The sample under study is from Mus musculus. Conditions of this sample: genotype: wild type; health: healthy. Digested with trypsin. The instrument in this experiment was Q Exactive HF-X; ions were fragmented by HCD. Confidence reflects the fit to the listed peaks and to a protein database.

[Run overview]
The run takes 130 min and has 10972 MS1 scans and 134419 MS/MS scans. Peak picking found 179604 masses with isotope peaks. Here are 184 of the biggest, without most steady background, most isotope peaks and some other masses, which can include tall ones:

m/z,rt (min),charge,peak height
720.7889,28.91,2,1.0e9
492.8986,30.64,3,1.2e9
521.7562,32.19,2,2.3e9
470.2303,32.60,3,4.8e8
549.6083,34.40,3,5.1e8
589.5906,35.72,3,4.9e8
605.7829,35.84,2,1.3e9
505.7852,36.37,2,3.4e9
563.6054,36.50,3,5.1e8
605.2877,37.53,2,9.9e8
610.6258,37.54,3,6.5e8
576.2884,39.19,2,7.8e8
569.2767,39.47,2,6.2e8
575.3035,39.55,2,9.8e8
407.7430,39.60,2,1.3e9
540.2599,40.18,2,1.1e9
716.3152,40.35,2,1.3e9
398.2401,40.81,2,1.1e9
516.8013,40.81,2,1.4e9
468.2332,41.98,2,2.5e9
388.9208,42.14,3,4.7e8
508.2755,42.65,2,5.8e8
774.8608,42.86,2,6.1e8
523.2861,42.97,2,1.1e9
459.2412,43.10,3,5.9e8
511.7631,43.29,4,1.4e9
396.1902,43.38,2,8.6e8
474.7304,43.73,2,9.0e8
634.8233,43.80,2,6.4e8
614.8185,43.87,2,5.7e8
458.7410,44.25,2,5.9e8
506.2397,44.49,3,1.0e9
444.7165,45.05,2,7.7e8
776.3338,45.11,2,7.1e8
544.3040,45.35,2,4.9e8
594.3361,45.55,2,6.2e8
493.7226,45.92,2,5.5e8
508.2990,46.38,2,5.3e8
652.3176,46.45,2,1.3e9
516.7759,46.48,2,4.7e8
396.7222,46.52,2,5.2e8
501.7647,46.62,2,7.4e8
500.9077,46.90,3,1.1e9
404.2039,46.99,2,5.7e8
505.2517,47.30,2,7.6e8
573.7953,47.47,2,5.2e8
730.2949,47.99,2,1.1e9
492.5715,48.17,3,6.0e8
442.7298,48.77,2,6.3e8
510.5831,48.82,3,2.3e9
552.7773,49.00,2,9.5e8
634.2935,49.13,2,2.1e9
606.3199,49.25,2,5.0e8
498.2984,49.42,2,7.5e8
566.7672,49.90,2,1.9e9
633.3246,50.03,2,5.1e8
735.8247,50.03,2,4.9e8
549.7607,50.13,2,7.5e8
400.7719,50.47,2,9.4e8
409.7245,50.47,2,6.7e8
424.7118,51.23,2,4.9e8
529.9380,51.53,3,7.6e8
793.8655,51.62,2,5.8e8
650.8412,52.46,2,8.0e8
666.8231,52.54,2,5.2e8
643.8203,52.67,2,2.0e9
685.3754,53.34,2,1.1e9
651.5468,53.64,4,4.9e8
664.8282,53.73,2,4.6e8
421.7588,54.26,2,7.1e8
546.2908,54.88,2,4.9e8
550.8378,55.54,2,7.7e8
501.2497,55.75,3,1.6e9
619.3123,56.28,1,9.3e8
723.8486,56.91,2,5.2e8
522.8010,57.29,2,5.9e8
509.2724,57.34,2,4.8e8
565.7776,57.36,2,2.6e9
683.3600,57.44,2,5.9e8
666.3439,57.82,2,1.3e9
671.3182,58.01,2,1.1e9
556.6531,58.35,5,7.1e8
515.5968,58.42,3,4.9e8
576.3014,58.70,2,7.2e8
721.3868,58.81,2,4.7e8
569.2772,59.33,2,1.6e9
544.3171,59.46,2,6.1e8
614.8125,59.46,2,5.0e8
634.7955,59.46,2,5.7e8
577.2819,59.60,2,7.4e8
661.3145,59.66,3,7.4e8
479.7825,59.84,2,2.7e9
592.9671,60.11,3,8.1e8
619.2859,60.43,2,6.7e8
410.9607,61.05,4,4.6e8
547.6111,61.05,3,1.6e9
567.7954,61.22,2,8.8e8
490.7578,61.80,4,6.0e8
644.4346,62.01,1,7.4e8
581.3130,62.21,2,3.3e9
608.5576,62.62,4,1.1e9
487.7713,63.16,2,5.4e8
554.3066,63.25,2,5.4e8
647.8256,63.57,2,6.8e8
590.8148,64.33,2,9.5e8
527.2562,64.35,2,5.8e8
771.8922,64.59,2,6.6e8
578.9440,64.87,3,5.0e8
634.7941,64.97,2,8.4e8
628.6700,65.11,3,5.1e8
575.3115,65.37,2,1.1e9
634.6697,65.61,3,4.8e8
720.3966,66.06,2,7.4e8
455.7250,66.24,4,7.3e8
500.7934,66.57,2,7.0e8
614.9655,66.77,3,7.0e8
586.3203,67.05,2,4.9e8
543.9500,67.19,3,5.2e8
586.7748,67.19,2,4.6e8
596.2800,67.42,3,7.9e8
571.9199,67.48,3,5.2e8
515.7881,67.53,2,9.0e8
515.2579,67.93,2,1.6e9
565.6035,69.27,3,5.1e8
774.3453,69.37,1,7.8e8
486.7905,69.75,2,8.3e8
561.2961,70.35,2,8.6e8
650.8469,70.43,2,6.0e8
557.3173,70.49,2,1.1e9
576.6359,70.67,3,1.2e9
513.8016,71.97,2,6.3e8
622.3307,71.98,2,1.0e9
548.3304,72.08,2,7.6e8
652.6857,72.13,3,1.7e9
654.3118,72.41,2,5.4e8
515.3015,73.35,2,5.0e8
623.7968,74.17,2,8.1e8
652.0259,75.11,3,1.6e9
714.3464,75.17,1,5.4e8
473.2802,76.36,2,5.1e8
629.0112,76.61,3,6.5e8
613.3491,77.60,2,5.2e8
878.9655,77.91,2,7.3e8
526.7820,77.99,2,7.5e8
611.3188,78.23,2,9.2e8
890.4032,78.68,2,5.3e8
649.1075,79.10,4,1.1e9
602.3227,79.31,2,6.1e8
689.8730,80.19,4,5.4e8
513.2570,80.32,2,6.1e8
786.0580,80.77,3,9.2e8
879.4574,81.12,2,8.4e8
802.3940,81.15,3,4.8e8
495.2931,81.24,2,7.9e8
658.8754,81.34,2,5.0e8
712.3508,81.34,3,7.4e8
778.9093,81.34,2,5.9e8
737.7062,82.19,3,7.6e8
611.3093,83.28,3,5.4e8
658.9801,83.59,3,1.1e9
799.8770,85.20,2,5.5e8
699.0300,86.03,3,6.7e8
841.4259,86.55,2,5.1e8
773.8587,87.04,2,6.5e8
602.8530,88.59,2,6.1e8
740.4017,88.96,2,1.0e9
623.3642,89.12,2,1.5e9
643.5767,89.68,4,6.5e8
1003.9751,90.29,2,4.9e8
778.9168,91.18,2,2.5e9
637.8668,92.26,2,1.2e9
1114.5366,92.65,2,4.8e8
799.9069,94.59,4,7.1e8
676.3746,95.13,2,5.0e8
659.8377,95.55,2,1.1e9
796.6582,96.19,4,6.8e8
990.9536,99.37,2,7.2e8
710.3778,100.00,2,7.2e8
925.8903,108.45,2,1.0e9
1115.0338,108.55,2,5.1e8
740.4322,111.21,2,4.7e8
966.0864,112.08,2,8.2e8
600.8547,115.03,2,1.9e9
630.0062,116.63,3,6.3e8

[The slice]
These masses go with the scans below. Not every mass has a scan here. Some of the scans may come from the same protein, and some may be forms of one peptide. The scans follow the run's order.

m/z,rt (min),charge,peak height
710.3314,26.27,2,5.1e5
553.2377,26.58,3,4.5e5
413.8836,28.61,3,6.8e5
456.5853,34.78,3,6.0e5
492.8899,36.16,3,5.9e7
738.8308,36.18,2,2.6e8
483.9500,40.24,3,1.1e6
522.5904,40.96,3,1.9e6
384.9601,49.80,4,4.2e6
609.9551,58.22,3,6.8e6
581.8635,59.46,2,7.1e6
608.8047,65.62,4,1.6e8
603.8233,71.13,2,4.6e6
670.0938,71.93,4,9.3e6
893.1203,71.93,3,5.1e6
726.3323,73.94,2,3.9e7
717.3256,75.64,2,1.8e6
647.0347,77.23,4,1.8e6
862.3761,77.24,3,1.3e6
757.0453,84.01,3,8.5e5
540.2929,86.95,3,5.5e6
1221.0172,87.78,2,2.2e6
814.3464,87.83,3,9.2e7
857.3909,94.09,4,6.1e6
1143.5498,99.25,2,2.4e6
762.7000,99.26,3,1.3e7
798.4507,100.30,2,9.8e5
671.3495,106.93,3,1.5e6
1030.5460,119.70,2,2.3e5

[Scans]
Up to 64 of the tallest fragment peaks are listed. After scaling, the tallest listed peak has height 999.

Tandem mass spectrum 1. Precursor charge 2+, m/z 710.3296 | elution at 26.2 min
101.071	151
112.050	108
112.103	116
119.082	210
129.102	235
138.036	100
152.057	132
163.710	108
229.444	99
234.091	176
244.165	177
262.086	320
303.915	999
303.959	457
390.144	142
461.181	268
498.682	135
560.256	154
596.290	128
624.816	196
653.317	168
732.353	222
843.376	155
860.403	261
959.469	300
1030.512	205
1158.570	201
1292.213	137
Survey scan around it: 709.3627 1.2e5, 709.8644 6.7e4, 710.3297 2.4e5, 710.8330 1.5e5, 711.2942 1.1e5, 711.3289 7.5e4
First choice: TC[Carbamidomethyl]QAVQTSGDQPK
Reliability: 0.99
Peak labels:
- 244.165: y2
- 732.353: y7
- 860.403: y8
- 959.469: y9
- 1030.512: y10
- 1158.570: y11
- 262.086: b2
- 390.144: b3
- 461.181: b4
- 560.256: b5
- 129.102: y1-H2O
- 843.376: y8-NH3
- 234.091: a2
- 101.071: imm Q

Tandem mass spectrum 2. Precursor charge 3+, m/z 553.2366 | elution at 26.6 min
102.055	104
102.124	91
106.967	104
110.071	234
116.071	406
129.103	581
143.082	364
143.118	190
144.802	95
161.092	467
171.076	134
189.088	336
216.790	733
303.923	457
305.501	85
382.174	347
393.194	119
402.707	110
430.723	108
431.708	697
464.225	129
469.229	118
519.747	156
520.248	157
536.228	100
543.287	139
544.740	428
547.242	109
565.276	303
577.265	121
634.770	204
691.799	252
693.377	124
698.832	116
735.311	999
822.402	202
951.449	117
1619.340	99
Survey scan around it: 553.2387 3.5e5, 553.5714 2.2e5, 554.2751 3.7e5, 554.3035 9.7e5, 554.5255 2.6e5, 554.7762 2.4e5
First choice: STSNDDSEEKTASMR
Reliability: 0.99
Peak labels:
- 393.194: y3
- 464.225: y4
- 565.276: y5
- 693.377: y6
- 822.402: y7
- 951.449: y8
- 519.747: y9++
- 577.265: y10++
- 634.770: y11++
- 691.799: y12++
- 735.311: y13++
- 189.088: b2
- 402.707: y7-H2O++
- 171.076: b2-H2O
- 161.092: a2
- 547.242: parent-H2O+++
- 102.055: imm E
- 520.248: y9++ isotope

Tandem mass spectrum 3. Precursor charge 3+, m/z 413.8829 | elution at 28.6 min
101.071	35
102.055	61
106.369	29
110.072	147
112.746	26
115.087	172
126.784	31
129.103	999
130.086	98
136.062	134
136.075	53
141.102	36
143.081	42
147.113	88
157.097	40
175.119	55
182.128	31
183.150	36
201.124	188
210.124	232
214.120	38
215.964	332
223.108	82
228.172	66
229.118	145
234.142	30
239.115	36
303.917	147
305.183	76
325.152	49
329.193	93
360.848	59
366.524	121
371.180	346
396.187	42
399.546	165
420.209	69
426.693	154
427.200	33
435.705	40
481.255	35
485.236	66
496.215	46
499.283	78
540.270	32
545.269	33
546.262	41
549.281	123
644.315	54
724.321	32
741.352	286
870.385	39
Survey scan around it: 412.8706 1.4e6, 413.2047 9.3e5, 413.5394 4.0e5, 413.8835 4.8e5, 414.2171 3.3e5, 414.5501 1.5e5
First choice: AAKVESYRC[Carbamidomethyl]R
Reliability: 0.98
Peak labels:
- 175.119: y1
- 741.352: y5
- 371.180: y5++
- 870.385: y6
- 435.705: y6++
- 485.236: y7++
- 549.281: y8++
- 366.524: y8+++
- 143.081: b2
- 499.283: b5
- 724.321: y5-NH3
- 426.693: y6-H2O++
- 540.270: y8-H2O++
- 115.087: a2
- 102.055: imm E
- 136.075: imm Y

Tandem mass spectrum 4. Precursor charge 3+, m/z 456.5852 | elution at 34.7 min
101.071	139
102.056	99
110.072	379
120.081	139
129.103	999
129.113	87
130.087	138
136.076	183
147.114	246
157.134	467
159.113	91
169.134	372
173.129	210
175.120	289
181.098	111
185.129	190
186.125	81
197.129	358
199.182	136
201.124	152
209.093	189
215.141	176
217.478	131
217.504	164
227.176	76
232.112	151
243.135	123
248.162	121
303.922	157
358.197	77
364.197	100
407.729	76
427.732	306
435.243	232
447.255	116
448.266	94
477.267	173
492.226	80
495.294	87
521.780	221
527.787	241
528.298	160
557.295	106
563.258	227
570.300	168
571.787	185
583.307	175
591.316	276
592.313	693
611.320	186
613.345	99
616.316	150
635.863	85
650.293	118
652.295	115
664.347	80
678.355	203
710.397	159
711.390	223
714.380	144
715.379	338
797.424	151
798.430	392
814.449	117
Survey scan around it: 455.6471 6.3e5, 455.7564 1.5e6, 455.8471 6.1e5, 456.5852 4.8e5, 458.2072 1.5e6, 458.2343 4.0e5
First choice: ALETVGSRPPGQR
Reliability: 0.99
Peak labels:
- 175.120: y1
- 710.397: y6
- 797.424: y7
- 427.732: y8++
- 477.267: y9++
- 527.787: y10++
- 592.313: y11++
- 185.129: b2
- 814.449: b8
- 407.729: b8++
- 583.307: y11-H2O++
- 157.134: a2
- 101.071: imm Q
- 102.056: imm E
- 129.113: imm R

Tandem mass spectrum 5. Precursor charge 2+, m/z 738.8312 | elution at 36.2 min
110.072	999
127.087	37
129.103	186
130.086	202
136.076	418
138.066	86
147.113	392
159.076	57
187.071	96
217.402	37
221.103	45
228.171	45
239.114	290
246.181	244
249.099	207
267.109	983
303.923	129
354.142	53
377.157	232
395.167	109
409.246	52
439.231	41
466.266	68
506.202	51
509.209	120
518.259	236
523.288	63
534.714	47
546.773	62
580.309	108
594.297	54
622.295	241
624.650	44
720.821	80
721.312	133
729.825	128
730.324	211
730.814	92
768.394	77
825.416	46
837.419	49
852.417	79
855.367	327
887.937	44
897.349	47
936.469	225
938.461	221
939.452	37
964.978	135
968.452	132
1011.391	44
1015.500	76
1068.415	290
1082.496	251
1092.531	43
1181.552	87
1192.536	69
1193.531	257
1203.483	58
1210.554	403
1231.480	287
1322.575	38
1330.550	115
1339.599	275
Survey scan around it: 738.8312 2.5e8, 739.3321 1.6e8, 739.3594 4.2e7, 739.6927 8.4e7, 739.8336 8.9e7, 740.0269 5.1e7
First choice: HEQNIDC[Carbamidomethyl]GGGYVK
Reliability: 0.99
Peak labels:
- 147.113: y1
- 246.181: y2
- 409.246: y3
- 466.266: y4
- 523.288: y5
- 580.309: y6
- 855.367: y8
- 968.452: y9
- 1082.496: y10
- 1210.554: y11
- 1339.599: y12
- 267.109: b2
- 395.167: b3
- 509.209: b4
- 622.295: b5
- 897.349: b7
- 1011.391: b9
- 506.202: b9++
- 1068.415: b10
- 534.714: b10++
- 1231.480: b11
- 1330.550: b12
- 129.103: y1-H2O
- 130.086: y1-NH3
- 228.171: y2-H2O
- 1192.536: y11-H2O
- 1193.531: y11-NH3
- 1322.575: y12-NH3
- 249.099: b2-H2O
- 377.157: b3-H2O
- 239.114: a2
- 594.297: a5
- 1203.483: a11
- 729.825: parent-H2O++
- 730.324: parent-NH3++
- 110.072: imm H
- 136.076: imm Y

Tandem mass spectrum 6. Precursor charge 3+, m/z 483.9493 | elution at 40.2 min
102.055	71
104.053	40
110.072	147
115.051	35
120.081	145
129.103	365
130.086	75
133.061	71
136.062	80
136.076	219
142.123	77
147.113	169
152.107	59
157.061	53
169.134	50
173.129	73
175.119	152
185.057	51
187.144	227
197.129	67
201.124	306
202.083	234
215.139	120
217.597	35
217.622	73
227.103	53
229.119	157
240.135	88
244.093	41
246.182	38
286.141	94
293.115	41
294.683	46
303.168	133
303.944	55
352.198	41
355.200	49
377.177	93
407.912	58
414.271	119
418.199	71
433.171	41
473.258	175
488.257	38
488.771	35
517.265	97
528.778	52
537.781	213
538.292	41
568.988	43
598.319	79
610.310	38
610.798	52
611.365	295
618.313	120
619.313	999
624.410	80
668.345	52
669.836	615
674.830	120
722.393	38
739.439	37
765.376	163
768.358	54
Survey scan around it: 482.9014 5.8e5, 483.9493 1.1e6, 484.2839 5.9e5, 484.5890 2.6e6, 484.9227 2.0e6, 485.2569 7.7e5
First choice: VEPEKKDPLPAVK
Reliability: 0.99
Peak labels:
- 147.113: y1
- 246.182: y2
- 414.271: y4
- 624.410: y6
- 739.439: y7
- 611.365: y11++
- 407.912: y11+++
- 229.119: b2
- 129.103: y1-H2O
- 130.086: y1-NH3
- 201.124: a2
- 102.055: imm E

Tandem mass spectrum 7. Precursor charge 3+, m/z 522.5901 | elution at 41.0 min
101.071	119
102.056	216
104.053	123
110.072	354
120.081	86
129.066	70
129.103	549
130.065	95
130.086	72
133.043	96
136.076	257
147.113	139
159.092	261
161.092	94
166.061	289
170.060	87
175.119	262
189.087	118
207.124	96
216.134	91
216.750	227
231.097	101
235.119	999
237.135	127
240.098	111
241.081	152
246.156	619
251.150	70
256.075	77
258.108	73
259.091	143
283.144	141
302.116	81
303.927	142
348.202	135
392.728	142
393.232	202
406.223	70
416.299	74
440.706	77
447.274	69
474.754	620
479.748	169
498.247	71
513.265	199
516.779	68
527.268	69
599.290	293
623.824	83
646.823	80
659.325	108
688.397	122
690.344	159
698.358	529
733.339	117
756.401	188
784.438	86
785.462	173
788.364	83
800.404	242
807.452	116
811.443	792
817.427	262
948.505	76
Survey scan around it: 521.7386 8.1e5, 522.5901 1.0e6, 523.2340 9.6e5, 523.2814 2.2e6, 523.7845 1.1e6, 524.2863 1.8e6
First choice: TSMVDSKPAAAVTC[Carbamidomethyl]K
Reliability: 0.90
Peak labels:
- 147.113: y1
- 817.427: y8
- 516.779: y10++
- 623.824: y12++
- 189.087: b2
- 129.103: y1-H2O
- 130.086: y1-NH3
- 800.404: y8-NH3
- 302.116: b3-H2O
- 161.092: a2
- 104.053: imm M
- 133.043: imm C(cam)

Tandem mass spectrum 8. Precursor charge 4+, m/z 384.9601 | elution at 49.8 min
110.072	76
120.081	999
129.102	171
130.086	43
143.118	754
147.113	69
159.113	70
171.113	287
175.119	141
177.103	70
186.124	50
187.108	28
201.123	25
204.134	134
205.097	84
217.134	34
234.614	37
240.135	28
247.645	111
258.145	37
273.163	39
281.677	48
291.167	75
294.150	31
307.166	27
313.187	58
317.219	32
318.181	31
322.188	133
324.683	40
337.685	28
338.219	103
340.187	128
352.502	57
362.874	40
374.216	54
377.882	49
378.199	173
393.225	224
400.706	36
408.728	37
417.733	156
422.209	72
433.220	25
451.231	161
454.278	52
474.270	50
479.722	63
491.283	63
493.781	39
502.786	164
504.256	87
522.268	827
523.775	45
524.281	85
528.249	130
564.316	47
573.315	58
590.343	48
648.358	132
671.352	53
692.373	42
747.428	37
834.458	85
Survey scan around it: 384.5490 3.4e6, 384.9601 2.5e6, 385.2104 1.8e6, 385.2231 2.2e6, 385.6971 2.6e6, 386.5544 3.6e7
First choice: HKSDFGKFVLSSGK
Reliability: 0.99
Peak labels:
- 147.113: y1
- 204.134: y2
- 291.167: y3
- 378.199: y4
- 491.283: y5
- 177.103: b3++
- 234.614: b4++
- 400.706: b7++
- 523.775: b9++
- 129.102: y1-H2O
- 130.086: y1-NH3
- 186.124: y2-H2O
- 187.108: y2-NH3
- 110.072: imm H
- 120.081: imm F

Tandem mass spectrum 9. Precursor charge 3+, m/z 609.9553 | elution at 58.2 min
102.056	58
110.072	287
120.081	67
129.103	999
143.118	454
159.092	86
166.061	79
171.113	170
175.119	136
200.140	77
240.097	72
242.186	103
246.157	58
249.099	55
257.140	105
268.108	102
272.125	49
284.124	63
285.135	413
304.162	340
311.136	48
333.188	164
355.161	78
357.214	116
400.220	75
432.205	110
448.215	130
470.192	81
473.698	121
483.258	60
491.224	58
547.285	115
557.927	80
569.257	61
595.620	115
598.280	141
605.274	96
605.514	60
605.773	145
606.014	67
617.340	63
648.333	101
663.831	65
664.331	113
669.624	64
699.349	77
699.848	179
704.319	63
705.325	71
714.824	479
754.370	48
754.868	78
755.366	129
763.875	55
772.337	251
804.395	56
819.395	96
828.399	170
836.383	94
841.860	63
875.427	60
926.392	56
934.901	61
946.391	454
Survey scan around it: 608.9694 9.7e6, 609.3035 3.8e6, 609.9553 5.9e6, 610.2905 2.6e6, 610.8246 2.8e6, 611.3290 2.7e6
First choice: [Carbamyl]-IKDPDAAKPEDWDER
Reliability: 0.75
Competing matches: IK[Carbamyl]DPDAAKPEDWDER (confidence 0.10)
Positional isomers that this scan does not fully resolve.
Peak labels for the first candidate:
- 175.119: y1
- 304.162: y2
- 605.274: y4
- 946.391: y7
- 473.698: y7++
- 714.824: y12++
- 772.337: y13++
- 836.383: y14++
- 557.927: y14+++
- 400.220: b3
- 754.370: b7
- 129.103: a1
- 284.124: internal PDA
- 355.161: internal PDAA
- 483.258: internal PDAAK
- 102.056: imm E
- 159.092: imm W

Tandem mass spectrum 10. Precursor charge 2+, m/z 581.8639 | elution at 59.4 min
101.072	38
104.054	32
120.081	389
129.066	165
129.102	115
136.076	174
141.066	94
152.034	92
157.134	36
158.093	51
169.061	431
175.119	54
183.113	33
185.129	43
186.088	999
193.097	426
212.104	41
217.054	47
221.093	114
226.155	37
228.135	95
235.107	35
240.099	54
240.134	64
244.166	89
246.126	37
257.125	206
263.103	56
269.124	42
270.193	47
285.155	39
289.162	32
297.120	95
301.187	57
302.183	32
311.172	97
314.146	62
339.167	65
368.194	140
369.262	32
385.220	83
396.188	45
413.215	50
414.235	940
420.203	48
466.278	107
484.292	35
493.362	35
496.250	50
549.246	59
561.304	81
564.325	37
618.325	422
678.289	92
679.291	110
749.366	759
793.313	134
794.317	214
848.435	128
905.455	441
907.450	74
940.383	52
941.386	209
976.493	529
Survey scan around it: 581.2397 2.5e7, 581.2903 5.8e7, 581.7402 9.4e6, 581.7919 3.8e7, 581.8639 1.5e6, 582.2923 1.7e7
First choice: unknown
Some peaks fit a peptide that may have been co-isolated: GQAGVM[Oxidation]GFPGPK, 2+, precursor 581.29. Ions: b2 186.088, y2 244.166, b3 257.125, y3 301.187, b4 314.146, b5 413.215, y7 749.366, y8 848.435, y9 905.455, y10 976.493

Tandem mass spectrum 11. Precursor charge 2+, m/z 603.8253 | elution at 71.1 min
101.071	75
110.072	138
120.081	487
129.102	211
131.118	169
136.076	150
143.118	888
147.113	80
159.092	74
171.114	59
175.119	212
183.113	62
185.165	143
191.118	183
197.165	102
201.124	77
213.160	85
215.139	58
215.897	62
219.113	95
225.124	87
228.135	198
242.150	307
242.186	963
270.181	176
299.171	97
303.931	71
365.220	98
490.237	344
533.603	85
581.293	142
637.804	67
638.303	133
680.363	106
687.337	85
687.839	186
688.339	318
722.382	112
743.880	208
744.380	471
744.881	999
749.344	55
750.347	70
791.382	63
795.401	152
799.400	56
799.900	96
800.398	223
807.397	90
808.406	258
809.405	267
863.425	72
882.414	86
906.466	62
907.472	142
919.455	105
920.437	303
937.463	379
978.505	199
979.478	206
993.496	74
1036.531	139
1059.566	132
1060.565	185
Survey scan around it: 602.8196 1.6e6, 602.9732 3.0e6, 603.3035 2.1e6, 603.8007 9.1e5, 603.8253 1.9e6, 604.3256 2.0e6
First choice: unknown

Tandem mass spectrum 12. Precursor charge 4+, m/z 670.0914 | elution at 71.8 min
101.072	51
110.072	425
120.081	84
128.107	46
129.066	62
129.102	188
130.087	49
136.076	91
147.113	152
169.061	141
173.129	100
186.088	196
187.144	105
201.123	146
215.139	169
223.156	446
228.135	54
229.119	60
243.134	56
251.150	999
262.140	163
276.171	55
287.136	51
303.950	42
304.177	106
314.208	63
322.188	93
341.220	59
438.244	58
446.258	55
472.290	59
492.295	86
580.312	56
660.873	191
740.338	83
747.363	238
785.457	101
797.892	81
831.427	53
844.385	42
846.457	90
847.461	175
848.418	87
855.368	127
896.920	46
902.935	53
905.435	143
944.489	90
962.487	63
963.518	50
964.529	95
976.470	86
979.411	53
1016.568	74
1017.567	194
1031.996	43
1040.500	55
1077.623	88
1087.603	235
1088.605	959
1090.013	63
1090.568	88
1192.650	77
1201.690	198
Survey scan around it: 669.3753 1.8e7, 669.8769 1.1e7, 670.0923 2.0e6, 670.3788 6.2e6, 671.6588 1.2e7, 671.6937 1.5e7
Relative to scan 5, this peptide measures about 1200.69 Da heavier. Shared peaks include scan 5's y1, y6 and y8.
First choice: GQTLVVQFTVKHEQNIDC[Carbamidomethyl]GGGYVK
Reliability: 0.90
Peak labels:
- 147.113: y1
- 580.312: y6
- 740.338: y7
- 855.368: y8
- 902.935: y16++
- 976.470: y17++
- 1040.500: y18++
- 831.427: y22+++
- 186.088: b2
- 287.136: b3
- 1201.690: b11
- 129.102: y1-H2O
- 130.087: y1-NH3
- 1031.996: y18-NH3++
- 169.061: b2-NH3
- 660.873: b12-H2O++
- 314.208: internal TLV
- 101.072: imm Q
- 110.072: imm H
- 120.081: imm F
- 136.076: imm Y
Probably co-isolated: HLAGLGLTEAIDK, 2+, precursor 669.37. Ions: b2 251.150, y2 262.140, b3 322.188, y4 446.258, b5 492.295, y8 846.457, y10 1016.568, y11 1087.603

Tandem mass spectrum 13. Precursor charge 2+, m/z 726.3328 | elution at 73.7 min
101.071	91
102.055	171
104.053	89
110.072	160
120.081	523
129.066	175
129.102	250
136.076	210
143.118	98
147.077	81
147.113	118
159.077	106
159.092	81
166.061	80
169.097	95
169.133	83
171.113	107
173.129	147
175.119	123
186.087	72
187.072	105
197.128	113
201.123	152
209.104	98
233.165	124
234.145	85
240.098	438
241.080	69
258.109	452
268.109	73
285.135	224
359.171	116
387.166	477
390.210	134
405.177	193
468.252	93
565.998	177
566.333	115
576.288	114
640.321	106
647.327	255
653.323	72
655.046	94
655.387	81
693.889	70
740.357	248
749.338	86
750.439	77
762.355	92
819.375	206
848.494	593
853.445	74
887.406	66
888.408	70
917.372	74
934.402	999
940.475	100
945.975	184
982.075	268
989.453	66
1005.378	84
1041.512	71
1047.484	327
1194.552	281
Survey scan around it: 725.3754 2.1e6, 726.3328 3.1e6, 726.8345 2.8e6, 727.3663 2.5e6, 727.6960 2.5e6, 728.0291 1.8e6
First choice: EQFLDGDAWTNR
Reliability: 0.99
Peak labels:
- 175.119: y1
- 390.210: y3
- 576.288: y4
- 647.327: y5
- 762.355: y6
- 819.375: y7
- 934.402: y8
- 1047.484: y9
- 1194.552: y10
- 258.109: b2
- 405.177: b3
- 917.372: y8-NH3
- 240.098: b2-H2O
- 241.080: b2-NH3
- 387.166: b3-H2O
- 102.055: a1
- 159.077: internal DA-CO
- 187.072: internal DA
- 359.171: internal AWT
- 101.071: imm Q
- 120.081: imm F
- 159.092: imm W

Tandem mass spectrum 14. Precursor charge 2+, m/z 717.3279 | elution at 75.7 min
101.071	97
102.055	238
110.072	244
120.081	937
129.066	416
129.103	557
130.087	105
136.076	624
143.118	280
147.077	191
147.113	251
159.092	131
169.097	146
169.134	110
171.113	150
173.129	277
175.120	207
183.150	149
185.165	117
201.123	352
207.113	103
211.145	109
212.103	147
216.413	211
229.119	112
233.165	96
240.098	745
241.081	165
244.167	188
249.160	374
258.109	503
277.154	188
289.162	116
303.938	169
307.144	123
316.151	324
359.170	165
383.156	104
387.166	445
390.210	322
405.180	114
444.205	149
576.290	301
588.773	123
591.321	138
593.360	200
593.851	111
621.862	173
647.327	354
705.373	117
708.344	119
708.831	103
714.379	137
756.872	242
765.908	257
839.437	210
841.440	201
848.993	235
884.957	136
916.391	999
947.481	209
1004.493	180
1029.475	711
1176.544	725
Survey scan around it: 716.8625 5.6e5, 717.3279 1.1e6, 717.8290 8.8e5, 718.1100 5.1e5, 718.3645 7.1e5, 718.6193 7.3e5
First choice: EQFLD[Dehydrated]GDAWTNR
Reliability: 0.45
Competing matches: EQFLDGD[Dehydrated]AWTNR (confidence 0.45)
Positional isomers that this scan does not fully resolve.
Peak labels for the first candidate:
- 175.120: y1
- 289.162: y2
- 390.210: y3
- 576.290: y4
- 647.327: y5
- 916.391: y8
- 1029.475: y9
- 1176.544: y10
- 588.773: y10++
- 258.109: b2
- 405.180: b3
- 240.098: b2-H2O
- 241.081: b2-NH3
- 387.166: b3-H2O
- 102.055: a1
- 359.170: internal AWT
- 383.156: internal LD[Dehydrated]GD
- 101.071: imm Q
- 120.081: imm F
- 159.092: imm W

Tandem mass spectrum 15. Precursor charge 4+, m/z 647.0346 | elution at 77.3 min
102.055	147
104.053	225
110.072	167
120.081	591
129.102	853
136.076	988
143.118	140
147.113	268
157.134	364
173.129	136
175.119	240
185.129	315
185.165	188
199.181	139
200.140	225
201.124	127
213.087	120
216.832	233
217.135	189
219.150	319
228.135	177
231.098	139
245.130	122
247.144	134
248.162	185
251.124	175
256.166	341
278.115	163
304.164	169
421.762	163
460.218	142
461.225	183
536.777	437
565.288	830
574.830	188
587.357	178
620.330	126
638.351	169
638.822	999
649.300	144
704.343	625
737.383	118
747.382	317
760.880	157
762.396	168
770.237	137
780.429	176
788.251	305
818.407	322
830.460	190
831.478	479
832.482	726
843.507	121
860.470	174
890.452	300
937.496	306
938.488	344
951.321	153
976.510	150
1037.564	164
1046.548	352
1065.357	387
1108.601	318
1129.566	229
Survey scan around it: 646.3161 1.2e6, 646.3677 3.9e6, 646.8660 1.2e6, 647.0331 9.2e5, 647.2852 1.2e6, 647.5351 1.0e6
First choice: DM[Oxidation]HGDSEYNIMFGPDIC[Carbamidomethyl]GPGTKK
Reliability: 0.99
Peak labels:
- 147.113: y1
- 587.357: y6
- 747.382: y7
- 860.470: y8
- 536.777: y10++
- 1129.566: y11
- 565.288: y11++
- 638.822: y12++
- 704.343: y13++
- 760.880: y14++
- 788.251: b7
- 951.321: b8
- 1065.357: b9
- 129.102: y1-H2O
- 770.237: b7-H2O
- 200.140: internal NI-CO
- 213.087: internal PD
- 217.135: internal IM-CO
- 228.135: internal NI
- 245.130: internal IM
- 278.115: internal YN
- 102.055: imm E
- 104.053: imm M
- 110.072: imm H
- 120.081: imm F
- 136.076: imm Y

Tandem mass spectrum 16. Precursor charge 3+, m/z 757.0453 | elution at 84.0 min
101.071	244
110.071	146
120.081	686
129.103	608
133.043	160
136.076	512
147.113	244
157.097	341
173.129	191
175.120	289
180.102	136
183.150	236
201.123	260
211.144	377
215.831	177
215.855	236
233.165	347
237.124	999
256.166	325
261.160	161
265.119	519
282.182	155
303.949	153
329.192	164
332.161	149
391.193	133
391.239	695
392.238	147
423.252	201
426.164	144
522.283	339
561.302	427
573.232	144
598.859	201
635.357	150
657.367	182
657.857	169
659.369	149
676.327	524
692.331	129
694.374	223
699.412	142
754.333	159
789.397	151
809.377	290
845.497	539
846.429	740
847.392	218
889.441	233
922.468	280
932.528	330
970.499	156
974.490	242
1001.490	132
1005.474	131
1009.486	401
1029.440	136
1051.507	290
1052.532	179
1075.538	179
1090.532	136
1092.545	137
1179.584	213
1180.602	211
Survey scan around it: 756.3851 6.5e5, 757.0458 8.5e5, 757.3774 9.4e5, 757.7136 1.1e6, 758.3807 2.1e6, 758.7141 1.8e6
First choice: SKSTAALSGDTASC[Carbamidomethyl]SPIIMPFK
Reliability: 0.90
Peak labels:
- 147.113: y1
- 391.239: y3
- 522.283: y4
- 635.357: y5
- 845.497: y7
- 423.252: y7++
- 932.528: y8
- 1092.545: y9
- 1179.584: y10
- 659.369: b7
- 1090.532: b12
- 129.103: y1-H2O
- 1075.538: y9-NH3
- 889.441: y17-NH3++
- 1001.490: b11-H2O
- 809.377: b17-NH3++
- 256.166: internal AAL
- 120.081: imm F
- 133.043: imm C(cam)

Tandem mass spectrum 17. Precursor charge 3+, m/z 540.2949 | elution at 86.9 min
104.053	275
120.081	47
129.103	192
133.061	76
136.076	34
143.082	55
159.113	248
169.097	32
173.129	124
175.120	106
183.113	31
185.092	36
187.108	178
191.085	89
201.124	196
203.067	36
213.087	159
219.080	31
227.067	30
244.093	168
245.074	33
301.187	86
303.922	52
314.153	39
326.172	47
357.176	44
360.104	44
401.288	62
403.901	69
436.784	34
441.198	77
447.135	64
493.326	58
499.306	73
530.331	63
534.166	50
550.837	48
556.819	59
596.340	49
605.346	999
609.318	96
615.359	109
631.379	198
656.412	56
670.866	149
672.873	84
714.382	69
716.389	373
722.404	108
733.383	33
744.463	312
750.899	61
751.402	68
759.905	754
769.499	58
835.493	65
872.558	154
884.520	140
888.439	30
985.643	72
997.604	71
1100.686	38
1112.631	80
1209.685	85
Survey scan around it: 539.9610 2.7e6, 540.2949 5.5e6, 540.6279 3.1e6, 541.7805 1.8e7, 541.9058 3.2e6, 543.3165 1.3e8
First choice: unassigned

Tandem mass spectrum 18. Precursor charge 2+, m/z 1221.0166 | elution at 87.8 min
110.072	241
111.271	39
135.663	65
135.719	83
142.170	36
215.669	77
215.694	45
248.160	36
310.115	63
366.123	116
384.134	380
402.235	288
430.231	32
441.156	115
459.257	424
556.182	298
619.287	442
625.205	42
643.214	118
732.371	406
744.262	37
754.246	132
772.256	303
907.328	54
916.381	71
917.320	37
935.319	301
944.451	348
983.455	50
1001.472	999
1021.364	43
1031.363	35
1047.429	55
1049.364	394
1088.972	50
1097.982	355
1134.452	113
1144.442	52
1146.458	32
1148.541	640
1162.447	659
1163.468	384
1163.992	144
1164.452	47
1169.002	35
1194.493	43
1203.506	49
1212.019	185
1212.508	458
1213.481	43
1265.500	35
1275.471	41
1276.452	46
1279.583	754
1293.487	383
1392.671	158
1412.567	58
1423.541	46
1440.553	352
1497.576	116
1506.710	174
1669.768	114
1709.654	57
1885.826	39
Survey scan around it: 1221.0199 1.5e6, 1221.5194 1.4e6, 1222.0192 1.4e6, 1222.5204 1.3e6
First choice: DMHGDSEYNIMFGPDIC[Carbamidomethyl]GPGTK
Reliability: 0.99
Peak labels:
- 248.160: y2
- 402.235: y4
- 459.257: y5
- 619.287: y6
- 732.371: y7
- 944.451: y9
- 1001.472: y10
- 1148.541: y11
- 1279.583: y12
- 1392.671: y13
- 1506.710: y14
- 1669.768: y15
- 1097.982: y20++
- 384.134: b3
- 441.156: b4
- 556.182: b5
- 643.214: b6
- 772.256: b7
- 935.319: b8
- 1049.364: b9
- 1162.447: b10
- 1293.487: b11
- 1440.553: b12
- 1497.576: b13
- 1709.654: b15
- 983.455: y10-H2O
- 1088.972: y20-H2O++
- 366.123: b3-H2O
- 625.205: b6-H2O
- 754.246: b7-H2O
- 1144.442: b10-H2O
- 1275.471: b11-H2O
- 1276.452: b11-NH3
- 1423.541: b12-NH3
- 744.262: a7
- 907.328: a8
- 1021.364: a9
- 1134.452: a10
- 1265.500: a11
- 1412.567: a12
- 1212.019: parent-H2O++
- 1212.508: parent-NH3++
- 310.115: internal HGD
- 110.072: imm H

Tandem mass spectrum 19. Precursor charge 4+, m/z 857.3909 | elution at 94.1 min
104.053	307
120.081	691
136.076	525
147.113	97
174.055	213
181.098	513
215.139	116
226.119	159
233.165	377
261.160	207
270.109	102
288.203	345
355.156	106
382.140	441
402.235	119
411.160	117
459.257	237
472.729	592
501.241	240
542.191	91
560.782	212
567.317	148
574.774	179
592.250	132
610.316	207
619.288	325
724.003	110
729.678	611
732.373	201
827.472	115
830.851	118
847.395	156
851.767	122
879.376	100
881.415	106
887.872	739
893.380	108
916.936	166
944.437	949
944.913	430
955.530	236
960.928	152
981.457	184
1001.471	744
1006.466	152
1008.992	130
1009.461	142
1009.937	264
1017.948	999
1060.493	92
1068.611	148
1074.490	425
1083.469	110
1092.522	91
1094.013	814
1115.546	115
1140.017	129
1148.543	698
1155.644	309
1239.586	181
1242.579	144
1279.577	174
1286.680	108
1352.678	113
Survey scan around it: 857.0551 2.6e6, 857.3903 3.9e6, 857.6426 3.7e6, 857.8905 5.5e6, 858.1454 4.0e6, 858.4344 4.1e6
Against scan 18, the neutral mass is about 985.52 Da heavier. The peaks in common include that scan's y4, y5, y6, y7, y10, y11 and y12.
First choice: LFPSGLDQKDMHGDSEYNIMFGPDIC[Carbamidomethyl]GPGTK
Reliability: 0.90
Peak labels:
- 147.113: y1
- 402.235: y4
- 459.257: y5
- 619.288: y6
- 732.373: y7
- 847.395: y8
- 472.729: y9++
- 1001.471: y10
- 501.241: y10++
- 1148.543: y11
- 574.774: y11++
- 1279.577: y12
- 261.160: b2
- 960.928: b17++
- 1017.948: b18++
- 1074.490: b19++
- 1140.017: b20++
- 233.165: a2
- 270.109: internal GPD
- 104.053: imm M
- 120.081: imm F
- 136.076: imm Y

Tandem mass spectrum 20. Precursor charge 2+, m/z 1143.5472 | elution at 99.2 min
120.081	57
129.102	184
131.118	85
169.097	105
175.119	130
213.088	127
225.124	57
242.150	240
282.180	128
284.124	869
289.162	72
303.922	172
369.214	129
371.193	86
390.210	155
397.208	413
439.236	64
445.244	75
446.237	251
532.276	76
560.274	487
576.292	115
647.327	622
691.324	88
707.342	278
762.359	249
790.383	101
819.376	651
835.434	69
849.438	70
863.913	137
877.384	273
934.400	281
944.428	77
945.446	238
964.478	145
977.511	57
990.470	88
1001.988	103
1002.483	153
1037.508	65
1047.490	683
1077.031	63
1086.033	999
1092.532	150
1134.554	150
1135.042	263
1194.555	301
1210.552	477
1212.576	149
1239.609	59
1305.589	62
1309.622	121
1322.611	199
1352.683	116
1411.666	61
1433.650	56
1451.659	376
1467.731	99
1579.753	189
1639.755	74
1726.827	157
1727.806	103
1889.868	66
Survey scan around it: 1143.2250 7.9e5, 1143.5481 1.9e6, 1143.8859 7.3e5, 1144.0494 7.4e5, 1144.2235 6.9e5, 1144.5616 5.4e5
Relative to scan 13, this peptide measures about 834.43 Da heavier. Shared peaks include that scan's y3, y4, y5, y6, y7, y8, y9 and y10. Moved by the same mass: that scan's b2 to 1092.532 (b9 here), b3 to 1239.609 (b10 here).
First choice: DPAIYFKEQFLDGDAWTNR
Reliability: 0.99
Peak labels:
- 175.119: y1
- 289.162: y2
- 390.210: y3
- 576.292: y4
- 647.327: y5
- 762.359: y6
- 819.376: y7
- 934.400: y8
- 1047.490: y9
- 1194.555: y10
- 1322.611: y11
- 1451.659: y12
- 1579.753: y13
- 790.383: y13++
- 1726.827: y14
- 863.913: y14++
- 1889.868: y15
- 945.446: y15++
- 1001.988: y16++
- 1037.508: y17++
- 1086.033: y18++
- 213.088: b2
- 284.124: b3
- 397.208: b4
- 560.274: b5
- 707.342: b6
- 835.434: b7
- 964.478: b8
- 1092.532: b9
- 1239.609: b10
- 1352.683: b11
- 1467.731: b12
- 1639.755: b14
- 1305.589: y11-NH3
- 1433.650: y12-H2O
- 1077.031: y18-H2O++
- 990.470: b17-H2O++
- 369.214: a4
- 532.276: a5
- 1134.554: parent-H2O++
- 1135.042: parent-NH3++
- 169.097: internal PA
- 282.180: internal PAI
- 439.236: internal YFK
- 445.244: internal PAIY
- 120.081: imm F
- 1002.483: y16++ isotope

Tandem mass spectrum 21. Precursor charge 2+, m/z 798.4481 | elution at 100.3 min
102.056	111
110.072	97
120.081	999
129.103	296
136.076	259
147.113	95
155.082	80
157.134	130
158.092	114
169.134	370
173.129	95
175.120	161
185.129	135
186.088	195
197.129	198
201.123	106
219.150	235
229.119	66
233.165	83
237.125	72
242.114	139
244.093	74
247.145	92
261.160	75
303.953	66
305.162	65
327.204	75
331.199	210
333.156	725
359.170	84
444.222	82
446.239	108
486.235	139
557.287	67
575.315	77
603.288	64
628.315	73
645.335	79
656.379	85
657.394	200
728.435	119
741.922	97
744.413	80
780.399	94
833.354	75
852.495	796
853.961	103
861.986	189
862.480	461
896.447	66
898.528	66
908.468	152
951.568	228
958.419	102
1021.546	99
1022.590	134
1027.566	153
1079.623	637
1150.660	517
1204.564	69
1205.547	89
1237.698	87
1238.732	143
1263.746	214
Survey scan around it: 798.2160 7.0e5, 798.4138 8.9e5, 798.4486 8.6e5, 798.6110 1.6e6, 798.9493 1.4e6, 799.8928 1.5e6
First choice: NAFLAGAVPVVLGPDR
Reliability: 0.99
Peak labels:
- 175.120: y1
- 444.222: y4
- 656.379: y6
- 852.495: y8
- 951.568: y9
- 1022.590: y10
- 1079.623: y11
- 1150.660: y12
- 1263.746: y13
- 186.088: b2
- 333.156: b3
- 446.239: b4
- 645.335: b7
- 744.413: b8
- 628.315: b7-NH3
- 158.092: a2
- 305.162: a3
- 155.082: internal GP
- 157.134: internal LA-CO
- 169.134: internal VP-CO
- 185.129: internal LA
- 197.129: internal VP
- 233.165: internal FL-CO
- 261.160: internal FL
- 120.081: imm F
Probably co-isolated: FVPREEGPYEVEVTYDGVPVPGSPFPLEAVAPTKPSK, 5+, precursor 797.81. Ions: y1 147.113, b2 247.145, y3 331.199, y6 657.394, y7 728.435, b10 1204.564

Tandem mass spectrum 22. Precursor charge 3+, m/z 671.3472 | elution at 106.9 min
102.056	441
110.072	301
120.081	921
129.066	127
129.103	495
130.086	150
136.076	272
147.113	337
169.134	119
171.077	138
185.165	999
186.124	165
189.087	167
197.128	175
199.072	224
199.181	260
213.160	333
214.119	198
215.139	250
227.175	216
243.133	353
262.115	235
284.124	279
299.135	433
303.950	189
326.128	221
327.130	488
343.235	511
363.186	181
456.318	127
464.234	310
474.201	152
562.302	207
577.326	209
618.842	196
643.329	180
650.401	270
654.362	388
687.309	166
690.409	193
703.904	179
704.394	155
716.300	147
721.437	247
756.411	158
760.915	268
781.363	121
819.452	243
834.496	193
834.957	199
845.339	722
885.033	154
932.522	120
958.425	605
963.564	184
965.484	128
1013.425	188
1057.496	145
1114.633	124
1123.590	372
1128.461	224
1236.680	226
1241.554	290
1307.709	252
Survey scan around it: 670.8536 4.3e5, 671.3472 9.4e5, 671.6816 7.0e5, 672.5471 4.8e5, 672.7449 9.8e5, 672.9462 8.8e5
First choice: ESGAFNVALC[Carbamidomethyl]ELAGHLPVK
Reliability: 0.99
Peak labels:
- 147.113: y1
- 343.235: y3
- 456.318: y4
- 650.401: y6
- 721.437: y7
- 963.564: y9
- 1123.590: y10
- 562.302: y10++
- 1236.680: y11
- 618.842: y11++
- 1307.709: y12
- 654.362: y12++
- 760.915: y14++
- 129.103: y1-H2O
- 130.086: y1-NH3
- 199.072: b2-H2O
- 327.130: b4-H2O
- 474.201: b5-H2O
- 687.309: b7-H2O
- 102.056: a1
- 189.087: a2
- 110.072: imm H
- 120.081: imm F

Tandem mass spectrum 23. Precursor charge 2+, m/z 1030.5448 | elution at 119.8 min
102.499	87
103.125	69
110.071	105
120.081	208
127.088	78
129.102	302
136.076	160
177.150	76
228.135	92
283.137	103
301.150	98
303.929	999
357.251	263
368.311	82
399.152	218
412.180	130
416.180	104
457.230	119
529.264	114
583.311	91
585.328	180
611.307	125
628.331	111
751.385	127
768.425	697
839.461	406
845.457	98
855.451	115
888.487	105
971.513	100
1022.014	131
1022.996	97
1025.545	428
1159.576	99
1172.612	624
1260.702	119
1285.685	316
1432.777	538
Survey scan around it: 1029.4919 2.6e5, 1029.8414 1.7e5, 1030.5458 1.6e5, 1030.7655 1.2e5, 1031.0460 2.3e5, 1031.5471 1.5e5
First choice: K[Carbamyl]EDLVFIFWAPENAPLK
Reliability: 0.80
Competing matches: [Carbamyl]-KEDLVFIFWAPENAPLK (confidence 0.10)
Positional isomers that this scan does not fully resolve.
Peak labels for the first candidate:
- 357.251: y3
- 768.425: y7
- 839.461: y8
- 1025.545: y9
- 1172.612: y10
- 1285.685: y11
- 1432.777: y12
- 301.150: b2
- 416.180: b3
- 529.264: b4
- 628.331: b5
- 888.487: b7
- 129.102: y1-H2O
- 283.137: b2-H2O
- 399.152: b3-NH3
- 412.180: internal APEN
- 457.230: internal EDLV
- 120.081: imm F

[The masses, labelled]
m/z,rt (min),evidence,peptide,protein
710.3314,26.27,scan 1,TC[Carbamidomethyl]QAVQTSGDQPK,Fut4
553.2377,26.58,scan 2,STSNDDSEEKTASMR,Bod1l
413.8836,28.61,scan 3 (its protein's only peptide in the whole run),AAKVESYRC[Carbamidomethyl]R,Mrm2 (rests on one peptide)
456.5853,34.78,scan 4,ALETVGSRPPGQR,Fut4
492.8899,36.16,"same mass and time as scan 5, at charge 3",HEQNIDC[Carbamidomethyl]GGGYVK,Calr
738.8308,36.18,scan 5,HEQNIDC[Carbamidomethyl]GGGYVK,Calr
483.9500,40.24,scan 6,VEPEKKDPLPAVK,Map7
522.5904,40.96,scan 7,TSMVDSKPAAAVTC[Carbamidomethyl]K,Bod1l
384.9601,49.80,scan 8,HKSDFGKFVLSSGK,Calr
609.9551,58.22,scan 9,[Carbamyl]-IKDPDAAKPEDWDER (site uncertain),Calr
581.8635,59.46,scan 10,no label,-
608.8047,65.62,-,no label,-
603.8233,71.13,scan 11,no label,-
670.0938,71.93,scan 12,GQTLVVQFTVKHEQNIDC[Carbamidomethyl]GGGYVK,Calr
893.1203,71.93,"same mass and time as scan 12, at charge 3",GQTLVVQFTVKHEQNIDC[Carbamidomethyl]GGGYVK,Calr
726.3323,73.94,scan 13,EQFLDGDAWTNR,Calr
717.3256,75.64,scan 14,EQFLD[Dehydrated]GDAWTNR (site uncertain),Calr
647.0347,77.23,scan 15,DM[Oxidation]HGDSEYNIMFGPDIC[Carbamidomethyl]GPGTKK,Calr
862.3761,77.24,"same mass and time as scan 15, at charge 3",DM[Oxidation]HGDSEYNIMFGPDIC[Carbamidomethyl]GPGTKK,Calr
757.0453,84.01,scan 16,SKSTAALSGDTASC[Carbamidomethyl]SPIIMPFK,Map7
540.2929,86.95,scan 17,no label,-
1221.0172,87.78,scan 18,DMHGDSEYNIMFGPDIC[Carbamidomethyl]GPGTK,Calr
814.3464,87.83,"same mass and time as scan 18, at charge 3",DMHGDSEYNIMFGPDIC[Carbamidomethyl]GPGTK,Calr
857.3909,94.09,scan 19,LFPSGLDQKDMHGDSEYNIMFGPDIC[Carbamidomethyl]GPGTK,Calr
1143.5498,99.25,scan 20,DPAIYFKEQFLDGDAWTNR,Calr
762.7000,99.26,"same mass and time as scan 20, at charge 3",DPAIYFKEQFLDGDAWTNR,Calr
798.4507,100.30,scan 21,NAFLAGAVPVVLGPDR,Fut4
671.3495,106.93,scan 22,ESGAFNVALC[Carbamidomethyl]ELAGHLPVK,Gdpgp1
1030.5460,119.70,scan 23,K[Carbamyl]EDLVFIFWAPENAPLK (site uncertain),Cfl1

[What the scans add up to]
- Scans 1, 4 and 21: 3 peptides of Alpha-(1,3)-fucosyltransferase 4 (Fut4, Q11127). These scans cover residues 182-194, 332-347 and 410-422 of its 433 residues.
- Scans 2 and 7: 2 peptides of Biorientation of chromosomes in cell division protein 1-like 1 (Bod1l, E9Q6J5). These scans cover residues 1163-1177 and 2865-2879 of its 3032 residues.
- Scans 5, 8, 9, 12, 13, 14, 15, 18, 19 and 20: 9 peptides of Calreticulin (Calr, P14211). These scans cover residues 18-36, 42-55, 88-143 and 208-222 of its 416 residues.
- Scans 6 and 16: 2 peptides of Ensconsin (Map7, O88735). These scans cover residues 240-261 and 379-391 of its 730 residues.